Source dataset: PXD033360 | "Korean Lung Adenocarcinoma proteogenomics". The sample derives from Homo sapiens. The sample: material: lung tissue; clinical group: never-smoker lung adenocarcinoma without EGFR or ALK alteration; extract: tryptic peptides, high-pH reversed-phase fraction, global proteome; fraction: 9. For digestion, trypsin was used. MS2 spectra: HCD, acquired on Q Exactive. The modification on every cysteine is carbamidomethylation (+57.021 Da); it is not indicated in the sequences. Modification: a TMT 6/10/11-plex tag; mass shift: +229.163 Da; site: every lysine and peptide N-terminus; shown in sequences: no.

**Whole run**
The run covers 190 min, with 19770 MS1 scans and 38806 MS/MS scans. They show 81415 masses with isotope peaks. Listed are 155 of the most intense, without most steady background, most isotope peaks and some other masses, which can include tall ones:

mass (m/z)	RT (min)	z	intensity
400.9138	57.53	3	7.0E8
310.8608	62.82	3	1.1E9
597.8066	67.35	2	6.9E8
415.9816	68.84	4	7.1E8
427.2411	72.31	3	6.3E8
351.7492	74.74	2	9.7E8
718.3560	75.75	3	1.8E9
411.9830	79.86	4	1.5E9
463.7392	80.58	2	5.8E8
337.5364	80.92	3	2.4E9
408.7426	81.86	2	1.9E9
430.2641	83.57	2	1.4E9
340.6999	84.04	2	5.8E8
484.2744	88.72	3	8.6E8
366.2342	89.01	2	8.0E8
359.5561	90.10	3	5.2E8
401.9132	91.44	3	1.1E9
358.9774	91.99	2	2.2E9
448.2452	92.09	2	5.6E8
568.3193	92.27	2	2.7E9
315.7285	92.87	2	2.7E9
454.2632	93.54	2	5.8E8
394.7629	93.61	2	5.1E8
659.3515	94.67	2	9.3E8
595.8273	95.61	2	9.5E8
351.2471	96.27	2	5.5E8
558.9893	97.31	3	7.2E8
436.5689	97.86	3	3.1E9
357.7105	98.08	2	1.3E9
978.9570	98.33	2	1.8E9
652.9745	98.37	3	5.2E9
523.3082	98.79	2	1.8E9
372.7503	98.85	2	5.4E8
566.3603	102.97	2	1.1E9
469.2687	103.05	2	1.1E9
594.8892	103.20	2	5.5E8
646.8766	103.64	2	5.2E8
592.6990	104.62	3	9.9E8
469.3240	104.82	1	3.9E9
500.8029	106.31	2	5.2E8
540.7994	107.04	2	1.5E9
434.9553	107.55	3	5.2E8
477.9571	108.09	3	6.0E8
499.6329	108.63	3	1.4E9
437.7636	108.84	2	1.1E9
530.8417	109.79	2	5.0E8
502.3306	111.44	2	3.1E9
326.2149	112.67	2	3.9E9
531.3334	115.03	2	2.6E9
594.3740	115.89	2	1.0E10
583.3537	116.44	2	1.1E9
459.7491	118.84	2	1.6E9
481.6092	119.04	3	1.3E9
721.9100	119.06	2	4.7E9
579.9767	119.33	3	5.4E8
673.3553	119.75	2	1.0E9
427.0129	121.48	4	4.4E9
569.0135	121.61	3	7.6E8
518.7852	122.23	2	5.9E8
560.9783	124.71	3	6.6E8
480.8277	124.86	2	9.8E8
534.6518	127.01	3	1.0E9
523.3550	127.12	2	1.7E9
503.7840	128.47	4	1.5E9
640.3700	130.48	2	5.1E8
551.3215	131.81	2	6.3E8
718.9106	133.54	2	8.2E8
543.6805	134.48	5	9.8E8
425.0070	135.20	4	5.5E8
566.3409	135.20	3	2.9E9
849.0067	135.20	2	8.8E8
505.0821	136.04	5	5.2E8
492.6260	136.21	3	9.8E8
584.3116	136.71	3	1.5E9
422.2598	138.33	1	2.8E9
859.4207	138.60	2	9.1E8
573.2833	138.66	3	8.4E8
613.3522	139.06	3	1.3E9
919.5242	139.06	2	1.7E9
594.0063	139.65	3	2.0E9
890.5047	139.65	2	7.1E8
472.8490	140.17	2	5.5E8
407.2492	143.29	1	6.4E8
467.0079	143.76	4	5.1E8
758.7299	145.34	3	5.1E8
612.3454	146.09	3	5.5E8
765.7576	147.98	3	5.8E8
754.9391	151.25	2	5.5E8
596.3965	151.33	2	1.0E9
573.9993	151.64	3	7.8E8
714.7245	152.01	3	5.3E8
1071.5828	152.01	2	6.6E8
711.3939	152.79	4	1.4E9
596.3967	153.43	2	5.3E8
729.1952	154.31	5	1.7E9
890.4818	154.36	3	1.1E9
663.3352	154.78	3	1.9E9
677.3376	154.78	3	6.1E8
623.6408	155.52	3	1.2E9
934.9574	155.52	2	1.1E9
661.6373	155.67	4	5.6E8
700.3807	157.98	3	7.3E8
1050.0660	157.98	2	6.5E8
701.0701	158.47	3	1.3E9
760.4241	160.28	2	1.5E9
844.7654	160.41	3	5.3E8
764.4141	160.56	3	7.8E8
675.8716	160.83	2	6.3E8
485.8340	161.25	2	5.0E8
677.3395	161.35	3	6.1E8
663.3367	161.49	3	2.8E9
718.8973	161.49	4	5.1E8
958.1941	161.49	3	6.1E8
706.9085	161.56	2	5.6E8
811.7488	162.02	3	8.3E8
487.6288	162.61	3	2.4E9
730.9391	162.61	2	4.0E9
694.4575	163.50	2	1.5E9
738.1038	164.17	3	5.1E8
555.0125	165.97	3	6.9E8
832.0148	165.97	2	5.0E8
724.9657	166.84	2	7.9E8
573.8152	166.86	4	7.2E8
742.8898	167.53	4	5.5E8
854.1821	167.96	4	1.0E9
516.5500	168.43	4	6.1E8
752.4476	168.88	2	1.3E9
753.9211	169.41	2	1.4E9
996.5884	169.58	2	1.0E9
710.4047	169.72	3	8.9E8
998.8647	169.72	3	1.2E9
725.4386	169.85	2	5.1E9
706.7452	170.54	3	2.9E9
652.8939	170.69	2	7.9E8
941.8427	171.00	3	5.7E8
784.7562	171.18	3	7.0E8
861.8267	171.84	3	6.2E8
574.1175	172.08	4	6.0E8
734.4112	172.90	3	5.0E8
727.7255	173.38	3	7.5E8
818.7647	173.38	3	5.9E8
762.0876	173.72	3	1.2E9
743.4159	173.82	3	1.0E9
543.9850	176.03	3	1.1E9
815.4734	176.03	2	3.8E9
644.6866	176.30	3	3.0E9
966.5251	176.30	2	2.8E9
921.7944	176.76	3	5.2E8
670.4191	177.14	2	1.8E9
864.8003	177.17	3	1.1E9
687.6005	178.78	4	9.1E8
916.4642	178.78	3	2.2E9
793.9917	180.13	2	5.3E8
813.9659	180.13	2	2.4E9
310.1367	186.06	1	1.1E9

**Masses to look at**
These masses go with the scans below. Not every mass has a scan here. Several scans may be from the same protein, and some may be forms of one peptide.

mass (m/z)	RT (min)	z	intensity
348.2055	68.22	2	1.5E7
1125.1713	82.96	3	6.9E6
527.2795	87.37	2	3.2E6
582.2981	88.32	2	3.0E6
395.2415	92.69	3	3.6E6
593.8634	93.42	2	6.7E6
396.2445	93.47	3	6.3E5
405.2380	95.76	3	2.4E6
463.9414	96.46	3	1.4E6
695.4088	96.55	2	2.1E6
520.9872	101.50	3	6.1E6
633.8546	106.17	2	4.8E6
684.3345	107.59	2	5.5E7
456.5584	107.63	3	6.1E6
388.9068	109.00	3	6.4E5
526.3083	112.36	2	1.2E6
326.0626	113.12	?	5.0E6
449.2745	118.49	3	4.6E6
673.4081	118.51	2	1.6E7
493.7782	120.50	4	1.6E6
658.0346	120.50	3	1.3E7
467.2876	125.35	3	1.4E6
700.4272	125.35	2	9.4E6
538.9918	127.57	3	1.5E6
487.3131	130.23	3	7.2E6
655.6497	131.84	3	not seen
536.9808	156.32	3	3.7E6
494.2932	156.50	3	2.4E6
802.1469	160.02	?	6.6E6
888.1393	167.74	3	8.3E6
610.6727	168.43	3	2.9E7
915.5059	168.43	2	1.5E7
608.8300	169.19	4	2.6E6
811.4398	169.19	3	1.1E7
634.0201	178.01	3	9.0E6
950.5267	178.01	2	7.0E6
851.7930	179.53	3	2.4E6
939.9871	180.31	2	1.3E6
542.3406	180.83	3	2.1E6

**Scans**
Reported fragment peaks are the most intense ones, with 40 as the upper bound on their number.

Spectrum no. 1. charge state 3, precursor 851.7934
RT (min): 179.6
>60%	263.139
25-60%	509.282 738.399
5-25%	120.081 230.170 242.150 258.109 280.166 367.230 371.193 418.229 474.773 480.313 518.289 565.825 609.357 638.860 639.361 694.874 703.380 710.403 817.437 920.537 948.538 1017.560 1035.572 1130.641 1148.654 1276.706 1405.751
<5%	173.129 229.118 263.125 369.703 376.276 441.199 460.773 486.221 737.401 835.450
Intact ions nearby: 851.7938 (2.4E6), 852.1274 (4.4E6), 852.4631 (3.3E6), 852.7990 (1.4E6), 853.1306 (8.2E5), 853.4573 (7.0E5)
Candidate peptides:
* HLEEPLSLQELDTSSGVLLPF	confident
Annotation:
263.14	y2
738.40	b4
509.28	b7-H2O++
948.54	b6
609.36	b3
703.38	b10++
418.23	b5++
367.23	b1
1035.57	b7
1148.65	b8
480.31	b2
1276.71	b9
565.83	b8-H2O++
1017.56	b7-H2O
817.44	b12++
639.36	b9++ 13C
518.29	b7++
1130.64	b8-H2O
230.17	tag ion
1405.75	b10
258.11	internal QE
474.77	b6++
638.86	b9++
120.08	imm(F)
710.40	a4
371.19	internal LQE
242.15	internal LQ
694.87	b10-NH3++
920.54	a6
835.45	b5
486.22	internal QELD
369.70	b4++
229.12	internal LD

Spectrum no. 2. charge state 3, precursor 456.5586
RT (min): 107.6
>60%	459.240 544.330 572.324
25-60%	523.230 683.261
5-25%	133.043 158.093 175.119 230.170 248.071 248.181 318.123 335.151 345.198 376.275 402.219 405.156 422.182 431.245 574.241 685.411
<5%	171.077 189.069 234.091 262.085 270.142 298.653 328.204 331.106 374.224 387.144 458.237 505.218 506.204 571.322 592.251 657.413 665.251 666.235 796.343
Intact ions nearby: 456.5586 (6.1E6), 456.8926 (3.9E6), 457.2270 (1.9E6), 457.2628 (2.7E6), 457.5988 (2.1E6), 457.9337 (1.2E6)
Candidate peptides:
* DGGLICTSCR	confident
Annotation:
459.24	b3
572.32	b4
544.33	a4
683.26	y5
523.23	y4
422.18	y3
175.12	y1
133.04	imm(C(cam))
431.25	a3
318.12	y2-NH3
230.17	tag ion
685.41	b5
402.22	b2
158.09	y1-NH3
345.20	b1
335.15	y2
405.16	y3-NH3
248.07	internal SC
657.41	a5
665.25	y5-H2O
796.34	y6
666.24	y5-NH3
234.09	internal CT-CO
505.22	y4-H2O
262.09	internal CT
506.20	y4-NH3
374.22	a2

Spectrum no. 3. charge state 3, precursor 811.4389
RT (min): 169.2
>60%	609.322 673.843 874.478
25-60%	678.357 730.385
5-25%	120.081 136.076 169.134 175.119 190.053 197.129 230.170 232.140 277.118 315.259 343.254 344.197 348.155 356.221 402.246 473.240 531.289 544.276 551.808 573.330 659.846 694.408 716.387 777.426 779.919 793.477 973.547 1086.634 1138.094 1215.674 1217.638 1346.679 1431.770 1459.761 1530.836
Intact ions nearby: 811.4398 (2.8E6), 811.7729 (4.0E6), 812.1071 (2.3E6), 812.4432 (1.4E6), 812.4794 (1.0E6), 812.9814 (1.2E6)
Candidate peptides:
* IPRDVYEDELVPVFEAVGR	confident
Annotation:
874.48	y8
673.84	b9++
609.32	b8++
730.39	b10++
678.36	y6
230.17	tag ion
402.25	y4
169.13	internal VP-CO
1346.68	b9
356.22	b4++
1217.64	b8
197.13	internal VP
779.92	b11++
343.25	b1
777.43	y7
1215.67	y11
544.28	internal PVFEA
973.55	y9
175.12	y1
793.48	b5-NH3
694.41	b4-NH3
1459.76	b10
348.16	internal FEA
551.81	b7++
315.26	a1
136.08	imm(Y)
531.29	y5
1431.77	a10
473.24	internal PVFE
277.12	internal FE
344.20	internal PVF
120.08	imm(F)
1086.63	y10
232.14	y2

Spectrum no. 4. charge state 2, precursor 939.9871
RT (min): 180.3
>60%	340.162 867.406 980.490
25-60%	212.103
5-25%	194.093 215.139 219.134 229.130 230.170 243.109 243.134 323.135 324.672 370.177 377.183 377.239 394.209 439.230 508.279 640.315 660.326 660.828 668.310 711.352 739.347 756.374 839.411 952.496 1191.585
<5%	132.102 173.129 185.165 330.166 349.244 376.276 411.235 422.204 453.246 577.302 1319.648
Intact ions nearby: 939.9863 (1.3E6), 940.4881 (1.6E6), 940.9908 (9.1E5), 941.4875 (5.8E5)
Candidate peptides:
* FMCAQLPNQVLESI	confident
Annotation:
867.41	b5
980.49	b6
340.16	internal PNQ
212.10	internal PN
739.35	b4
839.41	a5
668.31	b3
439.23	internal PNQV
952.50	a6
230.17	tag ion
508.28	b2
377.24	b1
243.13	internal LE
219.13	y2
711.35	a4
243.11	internal NQ
215.14	internal LE-CO
640.32	a3
1191.59	b8
453.25	internal QLPN
330.17	y3-H2O
132.10	y1
349.24	a1
1319.65	b9

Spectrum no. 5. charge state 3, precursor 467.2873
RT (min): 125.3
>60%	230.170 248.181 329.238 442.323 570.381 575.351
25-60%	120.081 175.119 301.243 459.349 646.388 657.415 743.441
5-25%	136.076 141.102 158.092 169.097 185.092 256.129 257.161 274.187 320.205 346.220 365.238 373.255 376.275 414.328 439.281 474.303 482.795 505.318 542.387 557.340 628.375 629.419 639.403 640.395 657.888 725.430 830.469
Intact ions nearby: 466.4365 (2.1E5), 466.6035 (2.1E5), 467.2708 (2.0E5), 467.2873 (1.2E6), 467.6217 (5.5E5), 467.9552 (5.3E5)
Candidate peptides:
* VLQSPATTVVR	confident
Annotation:
442.32	b2
329.24	b1
570.38	b3
575.35	y5
230.17	tag ion
743.44	y7
646.39	y6
175.12	y1
657.42	b4
301.24	a1
474.30	y4
639.40	b4-H2O
257.16	y2-NH3
542.39	a3
628.38	y6-H2O
141.10	internal PA-CO
169.10	internal PA
373.26	y3
274.19	y2
629.42	a4
185.09	internal SP
414.33	a2
256.13	internal SPA
158.09	y1-NH3
725.43	y7-H2O
830.47	y8
557.34	y5-H2O

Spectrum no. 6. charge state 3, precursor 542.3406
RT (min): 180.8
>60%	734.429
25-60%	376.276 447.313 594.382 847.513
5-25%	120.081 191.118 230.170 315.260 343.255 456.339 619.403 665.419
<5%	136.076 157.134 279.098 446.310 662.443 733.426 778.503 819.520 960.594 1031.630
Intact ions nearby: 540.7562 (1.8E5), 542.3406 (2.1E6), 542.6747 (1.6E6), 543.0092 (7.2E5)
Candidate peptides:
* ILYDILAFAK	confident
Annotation:
734.43	b4
447.31	y2
847.51	b5
594.38	y3
376.28	y1
120.08	imm(F)
665.42	y4
230.17	tag ion
456.34	b2
343.26	b1
619.40	b3
315.26	a1
960.59	b6
819.52	a5
136.08	imm(Y)
279.10	internal YD
778.50	y5
1031.63	b7

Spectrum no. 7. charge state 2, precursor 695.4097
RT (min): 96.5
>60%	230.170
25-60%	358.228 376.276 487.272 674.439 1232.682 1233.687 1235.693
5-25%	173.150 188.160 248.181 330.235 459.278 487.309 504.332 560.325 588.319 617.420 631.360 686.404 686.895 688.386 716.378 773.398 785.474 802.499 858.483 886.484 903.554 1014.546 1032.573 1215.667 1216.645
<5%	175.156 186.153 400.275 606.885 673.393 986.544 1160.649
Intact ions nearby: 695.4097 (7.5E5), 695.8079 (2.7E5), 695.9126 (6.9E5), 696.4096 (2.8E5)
Candidate peptides:
* QETQGLQK	confident
Annotation:
230.17	tag ion
376.28	y1
358.23	b1
487.27	b2
674.44	y4
903.55	y6
773.40	b5
716.38	b4
504.33	y2
886.48	b6
588.32	b3
686.90	precursor-NH3++
330.24	a1
1014.55	b7
802.50	y5
459.28	a2
688.39	a4
487.31	y2-NH3
686.40	precursor-H2O++
858.48	a6
785.47	y5-NH3
617.42	y3
560.33	a3
986.54	a7

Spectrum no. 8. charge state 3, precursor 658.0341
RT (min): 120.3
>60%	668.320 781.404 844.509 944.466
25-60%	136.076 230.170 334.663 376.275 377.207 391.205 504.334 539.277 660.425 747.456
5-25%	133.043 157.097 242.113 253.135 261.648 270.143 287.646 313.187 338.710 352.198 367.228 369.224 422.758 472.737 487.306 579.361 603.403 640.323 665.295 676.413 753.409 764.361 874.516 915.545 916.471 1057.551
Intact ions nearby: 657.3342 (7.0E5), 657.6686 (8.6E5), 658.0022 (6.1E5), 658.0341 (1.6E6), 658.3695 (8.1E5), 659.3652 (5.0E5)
Candidate peptides:
* HGDEIYIAPSGVQK	confident
Annotation:
781.40	b5
668.32	b4
844.51	y6
944.47	b6
136.08	imm(Y)
376.28	y1
504.33	y2
230.17	tag ion
539.28	b3
391.21	b5++
747.46	y5
334.66	b4++
660.43	y4
753.41	a5
916.47	a6
1057.55	b7
487.31	y2-NH3
422.76	y6++
915.55	y7
242.11	internal PSG
367.23	b1
270.14	b3++
603.40	y3
640.32	a4
157.10	internal GV
472.74	b6++
Probable co-eluting peptide: M[Oxidation]QCVATCPTPPLPPR, 3+, precursor 657.33. Ions: y3 369.22, y5 579.36, b3 665.30, y6 676.41, b4 764.36, y8 874.52

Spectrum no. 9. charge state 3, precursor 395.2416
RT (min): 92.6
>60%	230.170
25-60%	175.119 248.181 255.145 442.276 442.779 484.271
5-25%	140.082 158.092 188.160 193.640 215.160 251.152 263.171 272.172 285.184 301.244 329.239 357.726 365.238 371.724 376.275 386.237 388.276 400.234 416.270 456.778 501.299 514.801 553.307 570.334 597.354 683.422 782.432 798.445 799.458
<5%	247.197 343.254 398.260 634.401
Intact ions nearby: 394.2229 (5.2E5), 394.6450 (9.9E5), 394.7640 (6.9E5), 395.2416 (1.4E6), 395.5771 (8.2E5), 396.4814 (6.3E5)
Candidate peptides:
* RDIQGLPR	confident
Annotation:
230.17	tag ion
175.12	y1
484.27	b2-NH3
255.15	y2-NH3
442.28	y4
400.23	b5++
251.15	b2++
553.31	y5-NH3
158.09	y1-NH3
272.17	y2
683.42	y6
570.33	y5
799.46	b5
456.78	b6++
597.35	b3-NH3
371.72	b4++
501.30	b2
782.43	b5-NH3
193.64	b1++
798.45	y7

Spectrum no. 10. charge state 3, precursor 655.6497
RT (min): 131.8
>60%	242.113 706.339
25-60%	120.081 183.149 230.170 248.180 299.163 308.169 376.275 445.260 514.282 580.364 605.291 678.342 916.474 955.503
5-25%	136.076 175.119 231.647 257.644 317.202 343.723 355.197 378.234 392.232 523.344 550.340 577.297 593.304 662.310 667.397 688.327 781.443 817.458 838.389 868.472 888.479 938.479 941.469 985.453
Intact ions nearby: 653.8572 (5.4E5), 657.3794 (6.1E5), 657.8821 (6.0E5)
Candidate peptides:
* SQCTPLFM[Oxidation]NAYTMR	leaning
* SQCTPLFMNAYTM[Oxidation]R	doubtful
Annotation, taking the likeliest candidate:
706.34	b4
230.17	tag ion
605.29	b3
445.26	b2
120.08	imm(F)
916.47	b6
678.34	a4
317.20	b1
688.33	b4-H2O
838.39	y7-CH4SO
985.45	y8-CH4SO
888.48	a6
136.08	imm(Y)
577.30	a3
175.12	y1

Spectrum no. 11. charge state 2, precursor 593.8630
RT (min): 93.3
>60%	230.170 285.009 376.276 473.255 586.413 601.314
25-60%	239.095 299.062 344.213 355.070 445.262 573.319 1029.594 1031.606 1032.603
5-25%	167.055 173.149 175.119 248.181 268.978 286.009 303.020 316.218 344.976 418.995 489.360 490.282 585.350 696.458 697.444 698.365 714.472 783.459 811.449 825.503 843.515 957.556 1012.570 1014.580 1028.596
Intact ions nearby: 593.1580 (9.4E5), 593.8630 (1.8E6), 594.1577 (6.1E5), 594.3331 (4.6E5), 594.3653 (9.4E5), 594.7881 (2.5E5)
Candidate peptides:
* AGDQPLK	fairly confident
Annotation:
586.41	y3
230.17	tag ion
601.31	b4
376.28	y1
473.26	b3
573.32	a4
445.26	a3
585.35	precursor-NH3++
697.44	y4-NH3
698.37	b5
811.45	b6
489.36	y2
696.46	y4-H2O
714.47	y4
783.46	a6

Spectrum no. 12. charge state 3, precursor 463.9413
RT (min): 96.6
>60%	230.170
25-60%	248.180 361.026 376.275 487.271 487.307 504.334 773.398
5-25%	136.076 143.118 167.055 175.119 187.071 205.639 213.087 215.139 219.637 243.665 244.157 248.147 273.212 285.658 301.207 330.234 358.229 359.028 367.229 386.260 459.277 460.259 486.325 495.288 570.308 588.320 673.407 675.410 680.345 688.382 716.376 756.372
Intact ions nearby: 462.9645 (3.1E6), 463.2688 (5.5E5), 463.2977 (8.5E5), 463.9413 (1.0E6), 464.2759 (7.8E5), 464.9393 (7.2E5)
Same neutral mass as scan 7, in a different charge state and at about the same time. Shared peaks include that scan's b1, b2, b3, b4, b5, y1 and y2.
Candidate peptides:
* QETQGLQK	confident
Annotation:
230.17	tag ion
376.28	y1
504.33	y2
773.40	b5
487.27	b2
487.31	y2-NH3
358.23	b1
588.32	b3
716.38	b4
570.31	b3-H2O
244.16	y2-NH3++
459.28	a2
330.23	a1
486.33	y2-H2O
756.37	b5-NH3
688.38	a4

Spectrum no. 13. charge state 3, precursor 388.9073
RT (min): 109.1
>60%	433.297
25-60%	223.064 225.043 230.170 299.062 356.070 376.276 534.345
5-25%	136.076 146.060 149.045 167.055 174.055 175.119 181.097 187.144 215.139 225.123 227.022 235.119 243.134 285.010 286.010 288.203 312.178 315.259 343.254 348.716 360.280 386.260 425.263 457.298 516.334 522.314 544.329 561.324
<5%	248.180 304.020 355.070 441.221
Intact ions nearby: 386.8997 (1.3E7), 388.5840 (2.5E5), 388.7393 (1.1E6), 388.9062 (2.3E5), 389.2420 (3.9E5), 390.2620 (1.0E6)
Candidate peptides:
* LGGSVPHLR	fairly confident
Annotation:
230.17	tag ion
544.33	b4
175.12	y1
516.33	a4
522.31	y4
457.30	b3
343.25	b1
315.26	a1
425.26	y3
288.20	y2

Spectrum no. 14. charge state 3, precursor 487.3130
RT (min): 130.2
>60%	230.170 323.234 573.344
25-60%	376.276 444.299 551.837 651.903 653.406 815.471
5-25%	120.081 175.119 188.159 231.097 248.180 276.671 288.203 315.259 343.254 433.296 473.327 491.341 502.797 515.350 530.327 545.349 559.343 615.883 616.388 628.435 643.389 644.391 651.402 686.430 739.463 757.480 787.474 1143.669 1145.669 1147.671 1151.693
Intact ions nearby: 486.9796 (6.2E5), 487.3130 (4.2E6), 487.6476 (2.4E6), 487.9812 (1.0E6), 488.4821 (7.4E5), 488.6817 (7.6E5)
Candidate peptides:
* ITEIELRK	confident
Annotation:
230.17	tag ion
323.23	y3++
573.34	b3
376.28	y1
444.30	b2
815.47	b5
686.43	b4
343.25	b1
628.44	y3-NH3
515.35	y2-NH3
559.34	y7++
315.26	a1
757.48	y4-NH3
545.35	a3
787.47	a5
231.10	internal TE

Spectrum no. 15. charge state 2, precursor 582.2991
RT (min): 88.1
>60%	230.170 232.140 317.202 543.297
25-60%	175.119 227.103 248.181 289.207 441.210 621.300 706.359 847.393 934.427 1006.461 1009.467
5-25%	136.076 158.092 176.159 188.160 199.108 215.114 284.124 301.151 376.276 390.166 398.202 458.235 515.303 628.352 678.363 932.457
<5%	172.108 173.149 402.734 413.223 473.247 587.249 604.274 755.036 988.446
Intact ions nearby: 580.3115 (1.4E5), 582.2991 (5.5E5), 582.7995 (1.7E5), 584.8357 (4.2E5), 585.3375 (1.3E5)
Candidate peptides:
* SPEYPEGR	confident
Annotation:
230.17	tag ion
232.14	y2
543.30	b3
317.20	b1
706.36	b4
621.30	y5
847.39	y7
227.10	internal PE
289.21	a1
175.12	y1
441.21	y4-NH3
199.11	internal PE-CO
678.36	a4
158.09	y1-NH3
458.24	y4
136.08	imm(Y)
390.17	internal PEY
515.30	a3
932.46	b6
215.11	y2-NH3
284.12	internal PEG
604.27	y5-NH3

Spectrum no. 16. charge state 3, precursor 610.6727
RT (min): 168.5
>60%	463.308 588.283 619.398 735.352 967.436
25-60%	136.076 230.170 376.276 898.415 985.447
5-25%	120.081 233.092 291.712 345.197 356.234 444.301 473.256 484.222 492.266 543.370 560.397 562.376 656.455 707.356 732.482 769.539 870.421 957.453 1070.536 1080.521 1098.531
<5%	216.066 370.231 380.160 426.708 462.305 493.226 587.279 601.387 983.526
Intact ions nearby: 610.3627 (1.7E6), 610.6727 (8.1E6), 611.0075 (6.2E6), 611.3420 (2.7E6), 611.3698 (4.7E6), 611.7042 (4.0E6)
Candidate peptides:
* DQDFYSLLGVSK	confident
Annotation:
619.40	y4
588.28	b3
463.31	y2
967.44	b6-H2O
735.35	b4
985.45	b6
376.28	y1
136.08	imm(Y)
230.17	tag ion
898.42	b5
120.08	imm(F)
562.38	y3
732.48	y5
1098.53	b7
1080.52	b7-H2O
870.42	a5
473.26	b2
345.20	b1
957.45	a6
707.36	a4
1070.54	a7
601.39	y4-H2O

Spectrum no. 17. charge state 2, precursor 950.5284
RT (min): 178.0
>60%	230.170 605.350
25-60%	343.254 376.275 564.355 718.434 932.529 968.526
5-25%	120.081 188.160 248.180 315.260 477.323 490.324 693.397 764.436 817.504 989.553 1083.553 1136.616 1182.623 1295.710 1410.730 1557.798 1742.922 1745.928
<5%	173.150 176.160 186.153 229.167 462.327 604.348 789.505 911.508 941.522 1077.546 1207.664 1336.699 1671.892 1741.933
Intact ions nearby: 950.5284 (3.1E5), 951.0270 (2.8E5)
Candidate peptides:
* LFDLVDGFAESTK	confident
Annotation:
605.35	b3
230.17	tag ion
968.53	y7
932.53	b6
718.43	b4
564.36	y3
343.25	b1
376.28	y1
315.26	a1
1083.55	y8
1295.71	y10
764.44	y5
477.32	y2
817.50	b5
989.55	b7
490.32	b2
1182.62	y9
1557.80	y12
693.40	y4
1136.62	b8
120.08	imm(F)
1410.73	y11
789.51	a5
911.51	y6
1336.70	b10
462.33	a2
941.52	precursor-H2O++
1207.66	b9

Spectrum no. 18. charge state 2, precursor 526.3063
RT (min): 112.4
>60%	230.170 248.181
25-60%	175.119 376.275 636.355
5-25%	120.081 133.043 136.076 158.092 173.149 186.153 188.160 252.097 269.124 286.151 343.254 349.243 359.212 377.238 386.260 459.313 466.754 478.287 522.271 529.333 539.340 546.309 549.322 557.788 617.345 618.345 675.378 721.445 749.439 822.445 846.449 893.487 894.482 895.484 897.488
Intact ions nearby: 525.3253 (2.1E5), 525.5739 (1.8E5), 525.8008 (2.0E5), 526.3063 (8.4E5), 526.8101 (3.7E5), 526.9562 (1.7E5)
Candidate peptides:
* FTASIQR	confident
Annotation:
230.17	tag ion
175.12	y1
636.36	b4
377.24	b1
120.08	imm(F)
549.32	b3
618.35	b4-H2O
349.24	a1
478.29	b2
286.15	y2-NH3
749.44	b5
158.09	y1-NH3
675.38	y6
721.45	a5

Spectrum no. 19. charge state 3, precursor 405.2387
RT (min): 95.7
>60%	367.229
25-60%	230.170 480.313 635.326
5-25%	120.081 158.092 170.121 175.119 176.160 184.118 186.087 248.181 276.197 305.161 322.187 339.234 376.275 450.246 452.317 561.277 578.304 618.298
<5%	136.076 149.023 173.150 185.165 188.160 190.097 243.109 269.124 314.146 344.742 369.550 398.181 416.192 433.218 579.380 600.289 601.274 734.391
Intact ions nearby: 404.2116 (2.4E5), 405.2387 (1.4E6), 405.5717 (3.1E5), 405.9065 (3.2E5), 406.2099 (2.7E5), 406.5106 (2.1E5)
Candidate peptides:
* HLVGQGAFR	confident
Annotation:
367.23	b1
230.17	tag ion
480.31	b2
635.33	y6
450.25	y4
339.23	a1
175.12	y1
120.08	imm(F)
305.16	y2-NH3
561.28	y5-NH3
618.30	y6-NH3
322.19	y2
158.09	y1-NH3
452.32	a2
186.09	internal GQ
184.12	b1++
578.30	y5
433.22	y4-NH3
243.11	internal GQG
579.38	b3
734.39	y7
314.15	internal GQGA

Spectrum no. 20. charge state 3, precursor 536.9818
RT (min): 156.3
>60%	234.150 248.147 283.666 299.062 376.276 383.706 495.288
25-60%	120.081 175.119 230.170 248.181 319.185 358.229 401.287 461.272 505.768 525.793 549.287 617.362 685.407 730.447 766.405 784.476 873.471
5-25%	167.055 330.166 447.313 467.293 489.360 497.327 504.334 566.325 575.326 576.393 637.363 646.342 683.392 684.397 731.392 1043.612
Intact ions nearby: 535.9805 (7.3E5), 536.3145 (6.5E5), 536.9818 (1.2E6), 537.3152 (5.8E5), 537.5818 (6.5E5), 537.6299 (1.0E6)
Candidate peptides:
* QHAAEIITDLLR	confident
Annotation:
283.67	b3++
248.15	b2++
383.71	b5++
495.29	b2
319.19	b4++
230.17	tag ion
358.23	b1
617.36	y5
401.29	y3
175.12	y1
730.45	y6
766.41	b5
566.33	b3
637.36	b4
330.17	internal ITD
467.29	a2
1043.61	y9

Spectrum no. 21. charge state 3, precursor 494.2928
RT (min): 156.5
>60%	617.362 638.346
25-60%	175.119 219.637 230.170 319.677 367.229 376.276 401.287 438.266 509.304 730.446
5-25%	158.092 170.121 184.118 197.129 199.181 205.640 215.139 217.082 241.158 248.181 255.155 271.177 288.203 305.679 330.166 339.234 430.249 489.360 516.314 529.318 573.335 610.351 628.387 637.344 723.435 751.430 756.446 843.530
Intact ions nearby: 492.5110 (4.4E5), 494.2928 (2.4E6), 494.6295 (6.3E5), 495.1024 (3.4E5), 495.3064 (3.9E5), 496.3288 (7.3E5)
Against scan 20, the neutral mass is about 128.07 Da lighter. Recurring here: scan 20's y1, y3, y5 and y6. Moved by the same mass, divided by the ion's charge: scan 20's b2 to 367.23 (b1 here), b2++ to 184.12 (b1++ here), b3 to 438.27 (b2 here), b3++ to 219.64 (b2++ here), b4 to 509.30 (b3 here).
Candidate peptides:
* HAAEIITDLLR	confident
Annotation:
638.35	b4
617.36	y5
367.23	b1
401.29	y3
438.27	b2
509.30	b3
730.45	y6
175.12	y1
230.17	tag ion
319.68	b4++
219.64	b2++
516.31	y4
255.16	b3++
330.17	internal ITD
751.43	b5
610.35	a4
271.18	y2-NH3
339.23	a1
843.53	y7
197.13	internal IT-H2O
184.12	b1++
217.08	internal TD
158.09	y1-NH3
288.20	y2
215.14	internal IT
723.44	a5

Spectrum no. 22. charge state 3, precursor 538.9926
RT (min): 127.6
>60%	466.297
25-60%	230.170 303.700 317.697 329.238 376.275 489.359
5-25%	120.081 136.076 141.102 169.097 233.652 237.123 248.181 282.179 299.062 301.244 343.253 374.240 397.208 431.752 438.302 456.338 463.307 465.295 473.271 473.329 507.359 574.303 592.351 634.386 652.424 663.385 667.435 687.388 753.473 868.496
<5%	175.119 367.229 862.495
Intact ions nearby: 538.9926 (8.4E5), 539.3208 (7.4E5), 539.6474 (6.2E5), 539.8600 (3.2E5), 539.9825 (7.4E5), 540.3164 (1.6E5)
Candidate peptides:
* VHPALDTYIK	confident
Annotation:
466.30	b2
376.28	y1
230.17	tag ion
489.36	y2
329.24	b1
317.70	b4++
282.18	b3++
301.24	a1
652.42	y3
753.47	y4
438.30	a2
431.75	b6++
136.08	imm(Y)
169.10	internal PA
141.10	internal PA-CO
473.27	b7-H2O++
397.21	internal PALD
868.50	y5
233.65	b2++
374.24	b5++
634.39	b4
862.50	b6

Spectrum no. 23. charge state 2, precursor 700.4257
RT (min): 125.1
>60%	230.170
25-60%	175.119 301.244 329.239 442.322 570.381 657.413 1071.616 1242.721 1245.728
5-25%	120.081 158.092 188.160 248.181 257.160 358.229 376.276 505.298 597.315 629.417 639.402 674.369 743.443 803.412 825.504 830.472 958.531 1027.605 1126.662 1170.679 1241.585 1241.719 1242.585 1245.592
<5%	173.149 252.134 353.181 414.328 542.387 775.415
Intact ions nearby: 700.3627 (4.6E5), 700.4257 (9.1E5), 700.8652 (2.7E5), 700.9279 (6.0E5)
Same neutral mass as scan 5, in a different charge state and at about the same time. Recurring here: scan 5's b1, b2, b3, b4, y1, y7 and y8.
Candidate peptides:
* VLQSPATTVVR	confident
Annotation:
230.17	tag ion
175.12	y1
1071.62	y10
329.24	b1
301.24	a1
657.41	b4
442.32	b2
570.38	b3
743.44	y7
958.53	y9
830.47	y8
1027.61	b8
825.50	b6
158.09	y1-NH3
257.16	y2-NH3
1126.66	b9
629.42	a4
639.40	b4-H2O
542.39	a3
414.33	a2

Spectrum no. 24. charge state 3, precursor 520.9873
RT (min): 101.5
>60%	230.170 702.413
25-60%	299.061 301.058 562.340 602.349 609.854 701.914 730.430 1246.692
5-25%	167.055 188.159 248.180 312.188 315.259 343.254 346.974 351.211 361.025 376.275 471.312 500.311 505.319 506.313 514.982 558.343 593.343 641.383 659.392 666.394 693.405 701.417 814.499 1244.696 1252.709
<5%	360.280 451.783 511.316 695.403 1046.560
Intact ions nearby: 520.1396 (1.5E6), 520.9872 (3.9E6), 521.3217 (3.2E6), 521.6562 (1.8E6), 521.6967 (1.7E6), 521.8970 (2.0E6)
Candidate peptides:
* IQSTALRGEK	confident
Annotation:
230.17	tag ion
562.34	y3
609.85	y9++
730.43	b5
376.28	y1
659.39	b4
343.25	b1
701.42	y4-NH3
315.26	a1
471.31	b2
558.34	b3
641.38	b4-H2O
500.31	b7++
814.50	y5-NH3
351.21	y4-NH3++
593.34	b9++
514.98	precursor-H2O+++
505.32	y2
451.78	y6++

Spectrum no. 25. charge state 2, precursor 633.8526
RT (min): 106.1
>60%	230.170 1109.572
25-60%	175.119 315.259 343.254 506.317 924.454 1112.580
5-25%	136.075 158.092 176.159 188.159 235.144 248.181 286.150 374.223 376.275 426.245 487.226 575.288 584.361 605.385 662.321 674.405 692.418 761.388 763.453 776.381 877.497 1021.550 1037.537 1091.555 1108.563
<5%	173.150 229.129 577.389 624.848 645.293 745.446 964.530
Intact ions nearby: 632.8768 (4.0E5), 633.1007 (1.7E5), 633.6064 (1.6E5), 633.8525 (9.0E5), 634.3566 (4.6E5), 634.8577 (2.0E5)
Candidate peptides:
* IYVSANSGAR	confident
Annotation:
230.17	tag ion
924.45	y9
315.26	a1
175.12	y1
343.25	b1
506.32	b2
692.42	b4
605.39	b3
761.39	y8
763.45	b5
662.32	y7
158.09	y1-NH3
877.50	b6
487.23	y5-NH3
136.08	imm(Y)
286.15	y3-NH3
1021.55	b8
575.29	y6
674.41	b4-H2O
229.13	y2-NH3
745.45	b5-H2O
964.53	b7
645.29	y7-NH3
624.85	precursor-H2O++
577.39	a3

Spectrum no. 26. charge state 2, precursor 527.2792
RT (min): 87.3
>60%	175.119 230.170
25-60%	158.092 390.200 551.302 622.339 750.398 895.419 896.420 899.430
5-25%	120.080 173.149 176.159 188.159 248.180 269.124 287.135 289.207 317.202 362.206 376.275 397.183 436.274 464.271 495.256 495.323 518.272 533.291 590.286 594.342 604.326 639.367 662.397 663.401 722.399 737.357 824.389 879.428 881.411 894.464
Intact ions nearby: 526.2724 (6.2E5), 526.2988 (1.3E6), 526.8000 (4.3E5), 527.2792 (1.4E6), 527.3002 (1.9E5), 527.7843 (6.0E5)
Candidate peptides:
* SFSAQER	confident
Annotation:
175.12	y1
230.17	tag ion
551.30	b3
622.34	b4
158.09	y1-NH3
750.40	b5
317.20	b1
464.27	b2
594.34	a4
533.29	b3-H2O
737.36	y6
287.14	y2-NH3
289.21	a1
722.40	a5
436.27	a2
590.29	y5
518.27	precursor-H2O++
120.08	imm(F)
604.33	b4-H2O

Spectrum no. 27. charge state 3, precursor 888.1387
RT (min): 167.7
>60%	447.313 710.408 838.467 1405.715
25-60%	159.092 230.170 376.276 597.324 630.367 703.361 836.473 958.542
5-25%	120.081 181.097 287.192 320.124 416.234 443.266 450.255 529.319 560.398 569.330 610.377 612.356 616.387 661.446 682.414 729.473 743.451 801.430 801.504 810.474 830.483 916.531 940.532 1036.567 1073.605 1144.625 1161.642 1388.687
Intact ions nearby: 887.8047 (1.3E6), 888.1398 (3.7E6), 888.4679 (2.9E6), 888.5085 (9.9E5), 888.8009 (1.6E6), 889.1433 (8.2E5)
Candidate peptides:
* GEITLSQWIPLMEENCRK	confident
Annotation:
1405.72	y9
230.17	tag ion
376.28	y1
159.09	imm(W)
958.54	b7
703.36	y9++
630.37	b4
743.45	b5
830.48	b6
416.23	b2
529.32	b3
940.53	b7-H2O
1388.69	y9-NH3
1144.63	b8
612.36	b4-H2O
287.19	b1

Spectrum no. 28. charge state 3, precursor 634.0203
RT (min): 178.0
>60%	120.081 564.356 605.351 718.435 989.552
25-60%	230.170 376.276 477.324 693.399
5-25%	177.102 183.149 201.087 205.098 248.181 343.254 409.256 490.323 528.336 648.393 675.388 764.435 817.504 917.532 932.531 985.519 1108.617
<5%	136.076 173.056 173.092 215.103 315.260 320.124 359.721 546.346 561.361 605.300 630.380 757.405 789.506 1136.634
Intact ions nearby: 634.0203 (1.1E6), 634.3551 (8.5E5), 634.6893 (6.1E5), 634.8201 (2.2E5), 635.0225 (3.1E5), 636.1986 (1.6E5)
The same neutral mass as scan 17, at another charge and at about the same time. Recurring here: scan 17's b5, b6, b7, y1, y2, y3, y4 and y5.
Candidate peptides:
* LFDLVDGFAESTK	confident
Annotation:
605.35	b3
718.44	b4
120.08	imm(F)
564.36	y3
989.55	b7
376.28	y1
230.17	tag ion
693.40	y4
477.32	y2
932.53	b6
817.50	b5
764.44	y5
343.25	b1
675.39	y4-H2O
490.32	b2
201.09	internal AE
177.10	internal GF-CO
205.10	internal GF
173.06	internal DG
546.35	y3-H2O
215.10	internal VD
173.09	internal AE-CO
315.26	a1
789.51	a5
320.12	internal DGF

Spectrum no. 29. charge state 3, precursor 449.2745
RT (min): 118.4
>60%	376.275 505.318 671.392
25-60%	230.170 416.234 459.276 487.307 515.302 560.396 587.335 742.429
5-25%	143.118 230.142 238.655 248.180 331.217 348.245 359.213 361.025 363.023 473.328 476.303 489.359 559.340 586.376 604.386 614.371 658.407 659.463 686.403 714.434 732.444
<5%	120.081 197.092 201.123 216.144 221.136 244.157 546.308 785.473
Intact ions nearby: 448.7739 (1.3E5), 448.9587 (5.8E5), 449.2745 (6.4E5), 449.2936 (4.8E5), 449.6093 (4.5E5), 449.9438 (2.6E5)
Candidate peptides:
* EGVVGAVEK	confident
Annotation:
376.28	y1
505.32	y2
671.39	b5
515.30	b3
487.31	a3
230.17	tag ion
416.23	b2
742.43	b6
614.37	b4
604.39	y3
714.43	y5-H2O
331.22	a1
359.21	b1
732.44	y5
586.38	y3-H2O
244.16	y2-H2O++
Probable co-eluting peptide: TQQVVAIK, 3+, precursor 448.96. Ions: b2 459.28, y2 489.36, y3 560.40, b3 587.34, y4 659.46, b4 686.40, b5 785.47

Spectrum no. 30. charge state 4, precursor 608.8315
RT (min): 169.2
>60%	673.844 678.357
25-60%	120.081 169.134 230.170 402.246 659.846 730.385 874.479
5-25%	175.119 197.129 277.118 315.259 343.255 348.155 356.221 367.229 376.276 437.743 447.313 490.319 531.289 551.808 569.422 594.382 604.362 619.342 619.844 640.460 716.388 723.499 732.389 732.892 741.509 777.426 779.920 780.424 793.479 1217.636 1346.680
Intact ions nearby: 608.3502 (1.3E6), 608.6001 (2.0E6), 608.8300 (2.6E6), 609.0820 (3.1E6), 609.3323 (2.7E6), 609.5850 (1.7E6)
The same neutral mass as scan 3, in a different charge state and at about the same time. Shared peaks include that scan's b10++, b11++, y1, y4, y5, y6, y7 and y8.
Candidate peptides:
* IPRDVYEDELVPVFEAVGR	confident
Annotation:
673.84	b9++
678.36	y6
874.48	y8
169.13	internal VP-CO
730.39	b10++
230.17	tag ion
120.08	imm(F)
402.25	y4
197.13	internal VP
531.29	y5
777.43	y7
1346.68	b9
343.26	b1
356.22	b4++
175.12	y1
1217.64	b8
348.16	internal FEA
551.81	b7++
277.12	internal FE
315.26	a1
780.42	b11++ 13C
437.74	y8++
779.92	b11++
793.48	b5-NH3

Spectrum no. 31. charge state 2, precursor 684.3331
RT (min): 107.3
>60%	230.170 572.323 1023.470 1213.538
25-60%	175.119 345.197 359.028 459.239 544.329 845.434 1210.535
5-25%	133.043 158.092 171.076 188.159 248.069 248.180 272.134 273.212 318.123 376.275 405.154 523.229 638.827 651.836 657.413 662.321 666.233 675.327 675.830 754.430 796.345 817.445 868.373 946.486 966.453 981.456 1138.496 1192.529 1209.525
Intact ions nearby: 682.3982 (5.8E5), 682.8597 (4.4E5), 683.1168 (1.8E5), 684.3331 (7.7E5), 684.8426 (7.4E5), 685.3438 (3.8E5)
The same neutral mass as scan 2, at another charge and at about the same time. The peaks in common include scan 2's b1, b3, b4, y1, y4 and y6.
Candidate peptides:
* DGGLICTSCR	confident
Annotation:
1023.47	y9
572.32	b4
230.17	tag ion
175.12	y1
544.33	a4
459.24	b3
345.20	b1
845.43	b6
318.12	y2-NH3
158.09	y1-NH3
405.15	y3-NH3
675.83	precursor-H2O++ 13C
133.04	imm(C(cam))
675.33	precursor-H2O++
946.49	b7
666.23	y5-NH3
817.45	a6
248.07	internal SC
523.23	y4
796.35	y6
966.45	y8

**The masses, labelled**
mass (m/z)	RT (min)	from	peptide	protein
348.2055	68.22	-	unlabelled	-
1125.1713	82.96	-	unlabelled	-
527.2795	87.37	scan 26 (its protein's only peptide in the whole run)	SFSAQER	STARD3 (rests on one peptide)
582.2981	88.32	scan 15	SPEYPEGR	ACACA
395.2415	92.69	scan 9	RDIQGLPR	EHD2
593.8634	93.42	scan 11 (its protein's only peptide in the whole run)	AGDQPLK	DPH7 (rests on one peptide)
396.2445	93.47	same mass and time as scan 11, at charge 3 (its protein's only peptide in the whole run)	AGDQPLK	DPH7 (rests on one peptide)
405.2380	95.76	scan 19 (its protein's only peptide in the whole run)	HLVGQGAFR	GHDC (rests on one peptide)
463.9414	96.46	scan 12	QETQGLQK	SMC4
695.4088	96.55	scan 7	QETQGLQK	SMC4
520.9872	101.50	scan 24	IQSTALRGEK	ACACA
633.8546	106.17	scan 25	IYVSANSGAR	ACACA
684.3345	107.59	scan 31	DGGLICTSCR	CORO1A
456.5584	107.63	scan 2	DGGLICTSCR	CORO1A
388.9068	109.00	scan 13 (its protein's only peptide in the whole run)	LGGSVPHLR	SVEP1 (rests on one peptide)
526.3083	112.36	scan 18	FTASIQR	SMC4
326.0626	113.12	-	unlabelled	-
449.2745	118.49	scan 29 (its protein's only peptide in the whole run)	EGVVGAVEK	SNCG (rests on one peptide)
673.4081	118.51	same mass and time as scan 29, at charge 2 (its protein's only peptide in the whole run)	EGVVGAVEK	SNCG (rests on one peptide)
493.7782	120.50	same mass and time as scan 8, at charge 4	HGDEIYIAPSGVQK	APIP
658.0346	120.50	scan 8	HGDEIYIAPSGVQK	APIP
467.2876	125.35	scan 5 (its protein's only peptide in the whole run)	VLQSPATTVVR	PNPT1 (rests on one peptide)
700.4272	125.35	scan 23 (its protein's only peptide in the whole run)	VLQSPATTVVR	PNPT1 (rests on one peptide)
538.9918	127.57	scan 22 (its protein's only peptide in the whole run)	VHPALDTYIK	TEX264 (rests on one peptide)
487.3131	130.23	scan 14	ITEIELRK	CPSF2
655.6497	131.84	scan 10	SQCTPLFM[Oxidation]NAYTMR (site uncertain)	APIP
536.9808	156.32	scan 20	QHAAEIITDLLR	FUBP1
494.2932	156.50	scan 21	HAAEIITDLLR	FUBP1
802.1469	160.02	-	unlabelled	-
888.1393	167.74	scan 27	GEITLSQWIPLMEENCRK	EPHX2
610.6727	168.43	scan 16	DQDFYSLLGVSK	DNAJC10
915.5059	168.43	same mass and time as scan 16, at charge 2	DQDFYSLLGVSK	DNAJC10
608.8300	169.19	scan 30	IPRDVYEDELVPVFEAVGR	RBM47
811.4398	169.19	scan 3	IPRDVYEDELVPVFEAVGR	RBM47
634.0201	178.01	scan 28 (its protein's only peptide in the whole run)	LFDLVDGFAESTK	NF1 (rests on one peptide)
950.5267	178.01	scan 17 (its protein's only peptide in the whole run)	LFDLVDGFAESTK	NF1 (rests on one peptide)
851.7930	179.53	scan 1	HLEEPLSLQELDTSSGVLLPF	CORO1A
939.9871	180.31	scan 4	FMCAQLPNQVLESI	EHD2
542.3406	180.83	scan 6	ILYDILAFAK	DNAJC10

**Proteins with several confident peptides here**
- Scans 1, 2 and 31: 2 peptides of Coronin-1A (CORO1A, P31146). These scans cover residues 187-196 and 254-274 of its 461 residues.
- Scans 4 and 9: 2 peptides of EH domain-containing protein 2 (EHD2, Q9NZN4). These scans cover residues 136-149 and 280-287 of its 543 residues.
- Scans 6 and 16: 2 peptides of DnaJ homolog subfamily C member 10 (DNAJC10, Q8IXB1). These scans cover residues 33-44 and 439-448 of its 793 residues.
- Scans 7, 12 and 18: 2 peptides of Structural maintenance of chromosomes protein 4 (SMC4, Q9NTJ3). These scans cover residues 469-476 and 821-827 of its 1288 residues.
- Scans 8 and 10: 2 peptides of Methylthioribulose-1-phosphate dehydratase (APIP, Q96GX9). These scans cover residues 52-65 and 95-108 of its 242 residues.
- Scans 15, 24 and 25: 3 peptides of Acetyl-CoA carboxylase 1 (ACACA, Q13085). These scans cover residues 839-848, 1668-1675 and 1714-1723 of its 2346 residues.
- Scans 20 and 21: 2 peptides of Far upstream element-binding protein 1 (FUBP1, Q96AE4). These scans cover residues 333-344 of its 644 residues.